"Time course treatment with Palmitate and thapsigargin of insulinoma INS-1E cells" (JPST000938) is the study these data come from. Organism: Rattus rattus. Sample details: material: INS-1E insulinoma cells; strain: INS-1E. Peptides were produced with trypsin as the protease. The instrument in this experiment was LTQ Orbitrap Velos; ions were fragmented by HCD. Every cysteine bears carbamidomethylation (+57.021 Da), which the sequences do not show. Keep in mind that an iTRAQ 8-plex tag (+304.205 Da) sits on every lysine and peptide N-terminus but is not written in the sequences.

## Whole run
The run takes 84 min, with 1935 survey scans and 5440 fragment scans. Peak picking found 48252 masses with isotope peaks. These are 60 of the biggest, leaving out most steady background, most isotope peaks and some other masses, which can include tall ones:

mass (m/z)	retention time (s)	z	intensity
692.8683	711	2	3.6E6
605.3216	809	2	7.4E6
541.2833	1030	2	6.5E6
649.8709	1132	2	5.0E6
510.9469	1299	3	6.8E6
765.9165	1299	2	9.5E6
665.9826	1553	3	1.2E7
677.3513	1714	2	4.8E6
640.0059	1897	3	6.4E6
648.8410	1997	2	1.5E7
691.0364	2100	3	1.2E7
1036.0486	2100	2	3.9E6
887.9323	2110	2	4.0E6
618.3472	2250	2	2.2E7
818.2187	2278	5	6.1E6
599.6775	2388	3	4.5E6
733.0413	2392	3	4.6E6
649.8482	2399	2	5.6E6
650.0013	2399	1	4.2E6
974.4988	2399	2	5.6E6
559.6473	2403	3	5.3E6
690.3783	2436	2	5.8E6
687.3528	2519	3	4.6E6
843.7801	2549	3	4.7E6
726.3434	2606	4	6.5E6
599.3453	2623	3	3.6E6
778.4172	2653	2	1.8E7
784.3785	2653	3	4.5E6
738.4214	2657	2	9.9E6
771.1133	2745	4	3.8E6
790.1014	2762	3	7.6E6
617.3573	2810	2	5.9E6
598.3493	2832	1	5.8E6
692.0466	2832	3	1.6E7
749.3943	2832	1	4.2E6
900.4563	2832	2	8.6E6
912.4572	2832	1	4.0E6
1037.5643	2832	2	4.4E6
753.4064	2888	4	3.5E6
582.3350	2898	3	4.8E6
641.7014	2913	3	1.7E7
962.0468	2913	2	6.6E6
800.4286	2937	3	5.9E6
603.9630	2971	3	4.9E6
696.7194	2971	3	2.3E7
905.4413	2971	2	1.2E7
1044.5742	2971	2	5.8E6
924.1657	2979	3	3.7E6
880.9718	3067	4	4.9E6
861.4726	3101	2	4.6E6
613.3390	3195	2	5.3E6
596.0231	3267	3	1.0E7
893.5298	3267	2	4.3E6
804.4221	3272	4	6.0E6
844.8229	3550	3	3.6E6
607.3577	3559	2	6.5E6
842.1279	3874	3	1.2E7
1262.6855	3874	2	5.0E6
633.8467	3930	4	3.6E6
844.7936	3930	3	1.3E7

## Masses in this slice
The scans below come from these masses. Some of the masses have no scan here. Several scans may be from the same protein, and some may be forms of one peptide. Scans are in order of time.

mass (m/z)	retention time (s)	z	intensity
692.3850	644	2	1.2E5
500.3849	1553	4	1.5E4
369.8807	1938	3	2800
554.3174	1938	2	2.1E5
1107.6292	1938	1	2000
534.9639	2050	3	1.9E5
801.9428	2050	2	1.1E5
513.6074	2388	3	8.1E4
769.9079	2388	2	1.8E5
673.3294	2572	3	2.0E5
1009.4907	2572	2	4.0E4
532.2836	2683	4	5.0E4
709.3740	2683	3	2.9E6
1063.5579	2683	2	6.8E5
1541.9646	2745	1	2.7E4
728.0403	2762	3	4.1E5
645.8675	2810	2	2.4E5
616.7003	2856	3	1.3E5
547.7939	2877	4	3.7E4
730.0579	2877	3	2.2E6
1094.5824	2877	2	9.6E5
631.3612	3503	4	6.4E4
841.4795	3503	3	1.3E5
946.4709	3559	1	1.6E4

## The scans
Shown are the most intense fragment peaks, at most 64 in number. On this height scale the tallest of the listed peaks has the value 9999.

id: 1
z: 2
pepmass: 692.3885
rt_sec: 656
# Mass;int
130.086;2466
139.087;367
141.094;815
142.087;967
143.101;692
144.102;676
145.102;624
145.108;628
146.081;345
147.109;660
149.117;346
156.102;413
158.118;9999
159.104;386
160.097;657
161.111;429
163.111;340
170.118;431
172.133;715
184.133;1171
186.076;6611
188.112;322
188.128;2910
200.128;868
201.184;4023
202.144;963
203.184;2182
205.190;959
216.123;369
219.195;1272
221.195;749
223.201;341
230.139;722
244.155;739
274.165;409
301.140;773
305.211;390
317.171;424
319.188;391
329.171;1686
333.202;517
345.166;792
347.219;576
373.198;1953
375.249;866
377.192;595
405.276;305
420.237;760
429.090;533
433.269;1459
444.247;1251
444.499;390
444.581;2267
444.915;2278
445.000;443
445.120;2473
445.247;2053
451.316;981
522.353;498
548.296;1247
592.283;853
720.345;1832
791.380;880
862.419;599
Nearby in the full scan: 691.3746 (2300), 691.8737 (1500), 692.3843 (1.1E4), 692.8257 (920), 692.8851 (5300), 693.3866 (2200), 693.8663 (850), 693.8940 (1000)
Candidate: QDGDAAAK
How sure: high
Next best: none close
Protein: Similar to FKSG26 protein (Predicted), isoform CRA_b (RGD1309054_predicted, A6IZY0, Rattus norvegicus)
Peak annotations: 720.345: b4, 433.269: b1, 548.296: b2, 451.316: y1, 791.380: b5, 862.419: b6, 522.353: y2, 305.211: whole tag, 405.276: a1

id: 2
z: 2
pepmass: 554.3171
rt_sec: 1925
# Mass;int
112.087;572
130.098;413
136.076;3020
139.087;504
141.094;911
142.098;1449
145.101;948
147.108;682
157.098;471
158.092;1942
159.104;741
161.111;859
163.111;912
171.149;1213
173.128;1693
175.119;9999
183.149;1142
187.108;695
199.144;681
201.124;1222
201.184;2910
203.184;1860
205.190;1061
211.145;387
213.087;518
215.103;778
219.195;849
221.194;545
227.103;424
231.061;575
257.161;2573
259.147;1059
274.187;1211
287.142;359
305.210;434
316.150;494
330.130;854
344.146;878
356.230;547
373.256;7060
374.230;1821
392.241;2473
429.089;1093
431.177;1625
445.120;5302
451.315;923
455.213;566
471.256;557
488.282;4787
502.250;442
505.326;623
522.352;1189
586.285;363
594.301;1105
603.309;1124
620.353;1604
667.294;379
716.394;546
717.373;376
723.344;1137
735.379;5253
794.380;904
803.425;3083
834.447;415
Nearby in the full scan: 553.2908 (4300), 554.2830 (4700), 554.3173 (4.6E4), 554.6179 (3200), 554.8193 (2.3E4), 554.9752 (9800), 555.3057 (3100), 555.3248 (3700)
Candidate: SIDDVVR
How sure: very high
Next best: none close
Protein: Menin (Men1, Q9WVR8, Rattus norvegicus)
Peak annotations: 175.119: y1, 373.256: y3, 735.379: b4, 488.282: y4, 257.161: y2-NH3, 392.241: b1, 158.092: y1-NH3, 620.353: b3, 171.149: internal-VV-CO, 274.187: y2, 603.309: y5, 344.146: internal-IDD, 330.130: internal-DDV, 215.103: internal-DV, 187.108: internal-DV-CO, 199.144: internal-VV, 505.326: b2, 231.061: internal-DD, 112.087: imm. R-NH3, 471.256: y4-NH3, 356.230: y3-NH3, 716.394: y6, 305.210: whole tag, 834.447: b5, 717.373: b4-H2O, 586.285: y5-NH3

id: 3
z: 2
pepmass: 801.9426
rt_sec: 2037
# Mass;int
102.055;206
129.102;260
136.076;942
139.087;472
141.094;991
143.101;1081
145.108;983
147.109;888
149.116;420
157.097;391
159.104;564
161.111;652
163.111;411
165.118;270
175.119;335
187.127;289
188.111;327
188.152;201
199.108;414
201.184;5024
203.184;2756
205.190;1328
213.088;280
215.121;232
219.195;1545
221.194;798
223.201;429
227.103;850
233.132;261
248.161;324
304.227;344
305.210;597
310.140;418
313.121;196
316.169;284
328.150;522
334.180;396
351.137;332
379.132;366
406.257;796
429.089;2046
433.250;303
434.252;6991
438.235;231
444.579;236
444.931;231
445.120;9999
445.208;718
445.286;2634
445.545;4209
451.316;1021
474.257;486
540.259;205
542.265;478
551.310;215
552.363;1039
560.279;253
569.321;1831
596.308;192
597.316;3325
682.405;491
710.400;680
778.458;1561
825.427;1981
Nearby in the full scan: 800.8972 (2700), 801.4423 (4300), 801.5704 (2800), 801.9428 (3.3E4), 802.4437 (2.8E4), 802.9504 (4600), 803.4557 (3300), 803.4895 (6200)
Candidate: EYIDPETK
How sure: very high
Next best: none close
Protein: Casein kinase I isoform gamma-1 (Csnk1g1, Q62761, Rattus norvegicus) (or a close relative)
Peak annotations: 434.252: b1, 597.316: b2, 825.427: b4, 569.321: a2, 778.458: y4, 552.363: y2, 451.316: y1, 136.076: imm. Y, 406.257: a1, 710.400: b3, 305.210: whole tag, 328.150: internal-PET, 682.405: a3, 310.140: internal-PET-H2O, 102.055: imm. E

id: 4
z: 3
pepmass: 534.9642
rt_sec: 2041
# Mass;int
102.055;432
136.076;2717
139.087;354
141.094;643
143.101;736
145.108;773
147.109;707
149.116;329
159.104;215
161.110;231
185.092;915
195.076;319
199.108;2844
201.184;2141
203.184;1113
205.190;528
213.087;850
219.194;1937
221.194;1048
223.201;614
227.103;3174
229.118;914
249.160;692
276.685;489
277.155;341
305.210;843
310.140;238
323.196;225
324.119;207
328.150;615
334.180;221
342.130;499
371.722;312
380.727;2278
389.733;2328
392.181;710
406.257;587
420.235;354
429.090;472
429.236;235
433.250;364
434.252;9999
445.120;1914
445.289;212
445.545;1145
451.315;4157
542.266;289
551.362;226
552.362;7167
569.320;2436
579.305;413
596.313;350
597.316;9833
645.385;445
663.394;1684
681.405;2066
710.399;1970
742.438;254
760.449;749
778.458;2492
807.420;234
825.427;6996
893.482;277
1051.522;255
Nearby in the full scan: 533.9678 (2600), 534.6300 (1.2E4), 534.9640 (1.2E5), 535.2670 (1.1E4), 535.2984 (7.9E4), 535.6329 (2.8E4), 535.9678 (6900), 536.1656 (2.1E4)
The same neutral mass as scan 3, in a different charge state and at about the same time. The peaks in common include scan 3's b1, b2, b3, b4, y1, y2 and y4.
Candidate: EYIDPETK
How sure: very high
Next best: none close
Protein: Casein kinase I isoform gamma-1 (Csnk1g1, Q62761, Rattus norvegicus) (or a close relative)
Peak annotations: 434.252: b1, 597.316: b2, 552.362: y2, 825.427: b4, 451.315: y1, 227.103: internal-PE, 199.108: internal-PE-CO, 136.076: imm. Y, 778.458: y4, 569.320: a2, 389.733: y4^2+, 380.727: y4-H2O^2+, 681.405: y3, 710.399: b3, 663.394: y3-H2O, 185.092: internal-DP-CO, 229.118: internal-ID, 213.087: internal-DP, 305.210: whole tag, 760.449: y4-H2O, 392.181: internal-YID, 249.160: internal-YI-CO, 328.150: internal-PET, 406.257: a1, 342.130: internal-DPE, 276.685: y2^2+, 102.055: imm. E, 579.305: b2-H2O, 277.155: internal-YI, 893.482: y5, 1051.522: b6, 310.140: internal-PET-H2O, 807.420: b4-H2O, 324.119: internal-DPE-H2O

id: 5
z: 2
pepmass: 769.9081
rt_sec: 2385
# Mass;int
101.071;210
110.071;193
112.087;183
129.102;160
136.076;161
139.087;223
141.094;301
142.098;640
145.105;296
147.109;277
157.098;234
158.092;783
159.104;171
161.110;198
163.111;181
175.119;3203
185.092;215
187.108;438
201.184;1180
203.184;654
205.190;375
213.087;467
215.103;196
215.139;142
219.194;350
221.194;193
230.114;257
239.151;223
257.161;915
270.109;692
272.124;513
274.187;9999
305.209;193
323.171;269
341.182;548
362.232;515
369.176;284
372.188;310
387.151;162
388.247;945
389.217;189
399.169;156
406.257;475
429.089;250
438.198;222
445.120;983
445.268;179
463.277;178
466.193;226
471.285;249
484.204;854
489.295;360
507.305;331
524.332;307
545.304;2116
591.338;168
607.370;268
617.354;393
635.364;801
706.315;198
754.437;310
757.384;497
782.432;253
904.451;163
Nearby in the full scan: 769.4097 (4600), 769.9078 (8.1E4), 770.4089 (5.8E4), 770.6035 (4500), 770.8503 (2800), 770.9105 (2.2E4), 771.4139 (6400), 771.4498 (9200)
Candidate: TTQFPDGVDVR
How sure: very high
Next best: none close
Protein: Lysosomal phospholipase A and acyltransferase (Pla2g15, Q675A5, Rattus norvegicus)
Peak annotations: 274.187: y2, 175.119: y1, 545.304: y5, 257.161: y2-NH3, 484.204: internal-PDGVD, 635.364: b3, 158.092: y1-NH3, 270.109: internal-PDG, 272.124: internal-DGV, 757.384: y7, 406.257: b1, 213.087: internal-PD, 187.108: internal-VD-CO, 617.354: b3-H2O, 489.295: b2-H2O, 507.305: b2, 372.188: y3-NH3, 754.437: a4, 369.176: internal-PDGV, 607.370: a3, 230.114: internal-TQ, 782.432: b4, 157.098: internal-GV, 185.092: internal-PD-CO, 101.071: imm. Q, 215.103: internal-VD, 305.209: whole tag, 389.217: y3, 112.087: imm. R-NH3, 904.451: y8, 387.151: internal-DGVD, 129.102: internal-GV-CO

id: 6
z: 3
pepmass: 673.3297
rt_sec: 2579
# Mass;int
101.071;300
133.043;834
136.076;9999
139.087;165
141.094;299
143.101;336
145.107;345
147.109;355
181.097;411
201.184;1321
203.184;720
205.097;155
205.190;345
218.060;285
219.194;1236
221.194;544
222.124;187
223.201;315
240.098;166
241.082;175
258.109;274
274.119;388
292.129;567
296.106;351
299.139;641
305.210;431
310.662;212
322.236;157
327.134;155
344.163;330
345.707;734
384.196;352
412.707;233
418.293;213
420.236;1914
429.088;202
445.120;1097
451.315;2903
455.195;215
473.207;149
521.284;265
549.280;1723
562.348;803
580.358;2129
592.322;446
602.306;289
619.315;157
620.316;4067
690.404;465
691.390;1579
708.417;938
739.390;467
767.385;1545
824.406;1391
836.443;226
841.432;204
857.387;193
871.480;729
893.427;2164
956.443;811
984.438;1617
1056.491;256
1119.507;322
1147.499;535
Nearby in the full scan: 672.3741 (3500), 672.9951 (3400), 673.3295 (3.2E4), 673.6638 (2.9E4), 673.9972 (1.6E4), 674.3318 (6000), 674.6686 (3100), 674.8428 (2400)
Candidate: DEAFGCYYQEK
How sure: very high
Next best: none close
Protein: Signal transducer and activator of transcription (Stat2, Q5XI26, Rattus norvegicus)
Peak annotations: 136.076: imm. Y, 620.316: b3, 451.315: y1, 580.358: y2, 420.236: b1, 549.280: b2, 984.438: b6, 691.390: y3-NH3, 767.385: b4, 824.406: b5, 708.417: y3, 133.043: imm. C(cam), 956.443: a6, 562.348: y2-H2O, 345.707: y3-H2O^2+, 871.480: y4, 299.139: internal-YY-CO, 292.129: internal-YQ, 1147.499: b7, 739.390: a4, 690.404: y3-H2O, 592.322: a3, 305.210: whole tag, 1119.507: a7, 101.071: imm. Q, 602.306: b3-H2O, 218.060: internal-GC, 258.109: internal-QE, 521.284: a2, 455.195: internal-YYQ, 240.098: internal-QE-H2O, 205.097: internal-FG, 327.134: internal-YY

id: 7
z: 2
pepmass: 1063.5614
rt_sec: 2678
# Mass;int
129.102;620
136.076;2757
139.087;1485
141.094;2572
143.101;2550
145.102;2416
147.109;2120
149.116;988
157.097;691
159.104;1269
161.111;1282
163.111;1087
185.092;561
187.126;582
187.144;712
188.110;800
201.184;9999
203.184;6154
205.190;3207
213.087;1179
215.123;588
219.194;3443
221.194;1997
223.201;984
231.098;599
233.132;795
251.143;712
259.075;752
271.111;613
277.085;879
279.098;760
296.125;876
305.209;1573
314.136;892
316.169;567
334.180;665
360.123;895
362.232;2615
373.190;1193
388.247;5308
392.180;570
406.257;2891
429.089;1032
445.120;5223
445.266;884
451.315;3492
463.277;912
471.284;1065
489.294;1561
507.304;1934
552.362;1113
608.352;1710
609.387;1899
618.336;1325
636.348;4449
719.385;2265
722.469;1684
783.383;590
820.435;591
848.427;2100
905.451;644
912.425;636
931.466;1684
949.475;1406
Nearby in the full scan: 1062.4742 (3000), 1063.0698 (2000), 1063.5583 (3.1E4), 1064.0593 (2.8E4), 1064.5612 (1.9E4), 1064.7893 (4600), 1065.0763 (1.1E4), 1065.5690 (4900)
Candidate: TTEM(ox)ETIYDLGTK
How sure: very high
Next best: none close
Protein: RuvB-like helicase (Ruvbl2, A0A8I6AAZ0, Rattus norvegicus)
Peak annotations: 636.348: b3, 451.315: y1, 406.257: b1, 136.076: imm. Y, 719.385: b4-CH4SO, 848.427: b5-CH4SO, 507.304: b2, 609.387: y3, 608.352: a3, 722.469: y4, 305.209: whole tag, 489.294: b2-H2O, 949.475: b6-CH4SO, 618.336: b3-H2O, 552.362: y2, 912.425: b5, 783.383: b4, 392.180: internal-IYD

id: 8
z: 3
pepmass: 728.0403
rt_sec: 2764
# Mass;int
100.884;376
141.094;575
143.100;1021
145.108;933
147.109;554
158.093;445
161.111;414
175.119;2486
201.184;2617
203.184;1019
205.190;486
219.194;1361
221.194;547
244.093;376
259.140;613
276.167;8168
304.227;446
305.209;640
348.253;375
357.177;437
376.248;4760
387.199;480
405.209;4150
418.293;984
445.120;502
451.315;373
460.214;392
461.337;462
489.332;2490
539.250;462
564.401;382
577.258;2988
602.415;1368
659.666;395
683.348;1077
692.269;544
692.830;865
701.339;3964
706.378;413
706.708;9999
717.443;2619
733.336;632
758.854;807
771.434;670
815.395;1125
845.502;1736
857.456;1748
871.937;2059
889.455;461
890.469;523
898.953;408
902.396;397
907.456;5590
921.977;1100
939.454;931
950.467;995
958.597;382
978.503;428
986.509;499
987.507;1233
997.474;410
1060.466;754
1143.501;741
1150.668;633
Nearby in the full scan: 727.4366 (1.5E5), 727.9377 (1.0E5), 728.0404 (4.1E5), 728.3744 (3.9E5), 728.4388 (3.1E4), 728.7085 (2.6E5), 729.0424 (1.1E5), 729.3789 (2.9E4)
Candidate: ALLDQLM(ox)GTARDGDETR
How sure: very high
Next best: none close
Protein: LUC7-like (Luc7l1, G3V9R0, Rattus norvegicus)
Peak annotations: 706.708: precursor-CH4SO^3+, 276.167: y2, 376.248: b1, 405.209: y3, 701.339: y13-CH4SO^2+, 577.258: y5, 717.443: b4, 489.332: b2, 175.119: y1, 845.502: b5, 602.415: b3, 1060.466: y10-NH3, 305.209: whole tag, 733.336: y13^2+, 259.140: y2-NH3, 387.199: y3-H2O, 461.337: a2, 539.250: y10^2+, 889.455: b14^2+, 158.093: y1-NH3, 357.177: internal-LDQ, 902.396: y8-NH3, 460.214: y8^2+, 244.093: internal-DQ, 348.253: a1

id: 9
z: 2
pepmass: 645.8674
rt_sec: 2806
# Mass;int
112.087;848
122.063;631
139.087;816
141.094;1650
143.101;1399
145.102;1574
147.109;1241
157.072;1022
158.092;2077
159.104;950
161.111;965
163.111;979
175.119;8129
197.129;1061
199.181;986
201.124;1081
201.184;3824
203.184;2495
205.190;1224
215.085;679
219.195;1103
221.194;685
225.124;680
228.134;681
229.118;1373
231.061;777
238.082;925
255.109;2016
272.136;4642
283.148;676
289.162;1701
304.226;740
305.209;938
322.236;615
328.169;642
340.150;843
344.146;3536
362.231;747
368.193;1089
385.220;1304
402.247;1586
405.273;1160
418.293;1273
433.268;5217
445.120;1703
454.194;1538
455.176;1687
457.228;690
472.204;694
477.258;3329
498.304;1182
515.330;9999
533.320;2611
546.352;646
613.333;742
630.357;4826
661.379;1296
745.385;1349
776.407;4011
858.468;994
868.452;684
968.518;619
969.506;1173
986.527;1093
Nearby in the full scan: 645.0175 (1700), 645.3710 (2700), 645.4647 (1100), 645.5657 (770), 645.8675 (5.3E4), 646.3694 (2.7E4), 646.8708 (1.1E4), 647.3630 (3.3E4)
Candidate: QLDDLLNR
How sure: very high
Next best: none close
Protein: Valine--tRNA ligase, mitochondrial (Vars2, Q6MG21, Rattus norvegicus)
Peak annotations: 515.330: y4, 175.119: y1, 433.268: b1, 630.357: y5, 272.136: y2-NH3, 776.407: b4, 344.146: internal-LDD, 158.092: y1-NH3, 289.162: y2, 402.247: y3, 229.118: internal-LD, 745.385: y6, 385.220: y3-NH3, 661.379: b3, 498.304: y4-NH3, 405.273: a1, 201.124: internal-LD-CO, 858.468: y7, 305.209: whole tag, 112.087: imm. R-NH3, 231.061: internal-DD, 613.333: y5-NH3, 457.228: internal-LDDL, 228.134: internal-LN, 546.352: b2

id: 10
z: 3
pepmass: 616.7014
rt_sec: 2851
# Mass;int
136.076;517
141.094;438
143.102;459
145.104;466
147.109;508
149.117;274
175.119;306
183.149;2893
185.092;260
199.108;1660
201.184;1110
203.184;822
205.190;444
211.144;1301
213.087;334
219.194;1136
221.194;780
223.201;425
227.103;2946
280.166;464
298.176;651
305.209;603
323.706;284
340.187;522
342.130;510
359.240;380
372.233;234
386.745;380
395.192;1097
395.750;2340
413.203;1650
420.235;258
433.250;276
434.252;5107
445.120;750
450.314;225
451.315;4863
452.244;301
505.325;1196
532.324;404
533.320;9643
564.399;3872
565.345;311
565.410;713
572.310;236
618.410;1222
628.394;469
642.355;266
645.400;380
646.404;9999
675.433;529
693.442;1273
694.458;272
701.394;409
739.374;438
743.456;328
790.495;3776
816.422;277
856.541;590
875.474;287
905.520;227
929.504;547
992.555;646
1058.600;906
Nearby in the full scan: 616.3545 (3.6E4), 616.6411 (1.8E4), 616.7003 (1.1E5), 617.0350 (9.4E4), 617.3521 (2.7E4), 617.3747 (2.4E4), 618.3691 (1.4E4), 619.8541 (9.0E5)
Candidate: EVIPISDPELK
How sure: very high
Next best: none close
Protein: SMEK homolog 1 (Ppp4r3a, A0A8I6AS21, Rattus norvegicus)
Peak annotations: 646.404: b3, 533.320: b2, 434.252: b1, 451.315: y1, 564.399: y2, 790.495: y4, 227.103: internal-PE, 183.149: internal-IP-CO, 395.750: y4^2+, 199.108: internal-PE-CO, 413.203: internal-PISD, 211.144: internal-IP, 693.442: y3, 618.410: a3, 505.325: a2, 1058.600: b7, 565.410: y2 isotope, 298.176: internal-PIS, 992.555: y6, 305.209: whole tag, 856.541: b5, 675.433: y3-H2O, 340.187: internal-PEL, 342.130: internal-DPE, 628.394: b3-H2O, 280.166: internal-PIS-H2O, 386.745: y4-H2O^2+, 213.087: internal-DP, 743.456: b4, 185.092: internal-DP-CO, 905.520: y5

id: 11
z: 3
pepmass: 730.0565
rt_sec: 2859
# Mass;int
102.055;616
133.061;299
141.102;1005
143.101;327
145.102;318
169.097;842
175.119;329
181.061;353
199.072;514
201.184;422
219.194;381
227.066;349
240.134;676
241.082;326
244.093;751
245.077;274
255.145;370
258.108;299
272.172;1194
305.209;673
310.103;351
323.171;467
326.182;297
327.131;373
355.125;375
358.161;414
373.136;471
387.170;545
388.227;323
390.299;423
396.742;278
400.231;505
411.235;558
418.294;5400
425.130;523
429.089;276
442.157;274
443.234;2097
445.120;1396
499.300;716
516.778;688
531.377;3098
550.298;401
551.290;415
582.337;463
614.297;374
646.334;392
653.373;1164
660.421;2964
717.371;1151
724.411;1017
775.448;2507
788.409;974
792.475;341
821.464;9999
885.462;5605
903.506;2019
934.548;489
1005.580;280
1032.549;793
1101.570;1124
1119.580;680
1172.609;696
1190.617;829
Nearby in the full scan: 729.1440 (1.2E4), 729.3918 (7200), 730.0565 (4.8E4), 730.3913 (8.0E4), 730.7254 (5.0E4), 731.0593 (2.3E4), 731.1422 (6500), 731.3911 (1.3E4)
Candidate: ILEDQESALPAAM(ox)VQPR
How sure: very high
Next best: none close
Protein: 6-phosphogluconolactonase (Pgls, P85971, Rattus norvegicus)
Peak annotations: 821.464: y8-CH4SO, 885.462: y8, 418.294: b1, 531.377: b2, 660.421: b3, 775.448: b4, 443.234: y8^2+, 903.506: b5, 272.172: y2, 653.373: y6-CH4SO, 717.371: y6, 1101.570: b7-H2O, 724.411: y7-CH4SO, 141.102: internal-PA-CO, 788.409: y7, 169.097: internal-PA, 1190.617: b8, 1032.549: b6, 244.093: internal-DQ, 499.300: y4, 1172.609: b8-H2O, 1119.580: b7, 240.134: internal-PAA, 305.209: whole tag, 102.055: imm. E, 411.235: y8-CH4SO^2+, 387.170: internal-PAAM(ox), 400.231: y3, 934.548: y9-CH4SO, 373.136: internal-EDQ, 582.337: y5-CH4SO, 390.299: a1, 358.161: internal-LED, 646.334: y5, 355.125: internal-EDQ-H2O, 614.297: internal-PAAM(ox)VQ, 255.145: y2-NH3, 227.066: internal-ED-H2O, 175.119: y1, 258.108: internal-QE, 1005.580: y10-CH4SO, 245.077: internal-ED

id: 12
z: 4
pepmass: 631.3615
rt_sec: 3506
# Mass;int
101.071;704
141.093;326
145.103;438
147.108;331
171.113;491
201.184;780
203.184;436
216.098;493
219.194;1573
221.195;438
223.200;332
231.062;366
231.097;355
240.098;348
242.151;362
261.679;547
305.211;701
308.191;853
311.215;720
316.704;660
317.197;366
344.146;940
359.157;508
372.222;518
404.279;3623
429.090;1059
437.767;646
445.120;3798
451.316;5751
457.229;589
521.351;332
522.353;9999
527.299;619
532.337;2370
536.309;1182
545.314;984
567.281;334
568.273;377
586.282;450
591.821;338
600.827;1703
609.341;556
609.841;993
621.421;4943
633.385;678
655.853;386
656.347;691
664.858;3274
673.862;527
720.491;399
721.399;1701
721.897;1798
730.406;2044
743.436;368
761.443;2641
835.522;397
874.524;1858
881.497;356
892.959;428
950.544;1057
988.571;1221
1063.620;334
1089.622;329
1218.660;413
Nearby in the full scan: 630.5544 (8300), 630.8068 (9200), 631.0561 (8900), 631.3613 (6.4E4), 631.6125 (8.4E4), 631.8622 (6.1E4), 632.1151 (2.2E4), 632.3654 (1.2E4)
Candidate: VQTQLNTEQLIDDVVAK
How sure: very high
Next best: none close
Protein: UAP56-interacting factor (Fyttd1, Q7TQ84, Rattus norvegicus)
Peak annotations: 522.353: y2, 451.316: y1, 621.421: y3, 404.279: b1, 761.443: b4, 532.337: b2, 874.524: b5, 988.571: b6, 950.544: y6, 344.146: internal-IDD, 311.215: y3^2+, 101.071: imm. Q, 305.211: whole tag, 633.385: b3, 457.229: internal-LIDD, 261.679: y2^2+, 359.157: internal-TEQ, 216.098: internal-NT, 171.113: internal-VA, 1218.660: b8, 720.491: y4, 835.522: y5, 743.436: b4-H2O, 231.062: internal-DD, 242.151: internal-QL, 881.497: y13^2+, 231.097: internal-TE, 1063.620: y7, 1089.622: b7

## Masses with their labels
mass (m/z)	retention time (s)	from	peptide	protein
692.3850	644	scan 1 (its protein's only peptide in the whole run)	QDGDAAAK	Similar to FKSG26 protein (Predicted), isoform CRA_b (A6IZY0) (rests on one peptide)
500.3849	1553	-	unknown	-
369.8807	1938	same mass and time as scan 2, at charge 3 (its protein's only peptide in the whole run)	SIDDVVR	Men1 (rests on one peptide)
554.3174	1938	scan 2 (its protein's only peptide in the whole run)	SIDDVVR	Men1 (rests on one peptide)
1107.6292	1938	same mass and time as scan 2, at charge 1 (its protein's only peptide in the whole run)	SIDDVVR	Men1 (rests on one peptide)
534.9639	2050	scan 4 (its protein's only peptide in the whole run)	EYIDPETK	Csnk1g1 (or a close relative) (rests on one peptide)
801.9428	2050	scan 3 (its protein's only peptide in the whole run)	EYIDPETK	Csnk1g1 (or a close relative) (rests on one peptide)
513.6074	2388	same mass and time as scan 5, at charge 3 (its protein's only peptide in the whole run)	TTQFPDGVDVR	Pla2g15 (rests on one peptide)
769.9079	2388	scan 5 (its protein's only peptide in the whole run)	TTQFPDGVDVR	Pla2g15 (rests on one peptide)
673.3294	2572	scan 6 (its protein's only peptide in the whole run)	DEAFGCYYQEK	Stat2 (rests on one peptide)
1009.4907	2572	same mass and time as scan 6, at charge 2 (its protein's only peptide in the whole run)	DEAFGCYYQEK	Stat2 (rests on one peptide)
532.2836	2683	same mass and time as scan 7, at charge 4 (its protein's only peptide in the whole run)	TTEM(ox)ETIYDLGTK	Ruvbl2 (rests on one peptide)
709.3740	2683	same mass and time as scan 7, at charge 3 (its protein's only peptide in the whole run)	TTEM(ox)ETIYDLGTK	Ruvbl2 (rests on one peptide)
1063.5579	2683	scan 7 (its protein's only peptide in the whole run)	TTEM(ox)ETIYDLGTK	Ruvbl2 (rests on one peptide)
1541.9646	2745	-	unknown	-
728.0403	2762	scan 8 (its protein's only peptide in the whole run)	ALLDQLM(ox)GTARDGDETR	Luc7l1 (rests on one peptide)
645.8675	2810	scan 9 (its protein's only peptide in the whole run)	QLDDLLNR	Vars2 (rests on one peptide)
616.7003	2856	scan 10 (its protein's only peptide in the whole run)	EVIPISDPELK	Ppp4r3a (rests on one peptide)
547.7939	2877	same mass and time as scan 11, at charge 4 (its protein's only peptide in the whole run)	ILEDQESALPAAM(ox)VQPR	Pgls (rests on one peptide)
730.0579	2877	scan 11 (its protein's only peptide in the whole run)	ILEDQESALPAAM(ox)VQPR	Pgls (rests on one peptide)
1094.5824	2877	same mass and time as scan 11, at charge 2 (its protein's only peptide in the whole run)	ILEDQESALPAAM(ox)VQPR	Pgls (rests on one peptide)
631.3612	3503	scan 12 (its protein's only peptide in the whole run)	VQTQLNTEQLIDDVVAK	Fyttd1 (rests on one peptide)
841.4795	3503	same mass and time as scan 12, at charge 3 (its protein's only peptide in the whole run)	VQTQLNTEQLIDDVVAK	Fyttd1 (rests on one peptide)
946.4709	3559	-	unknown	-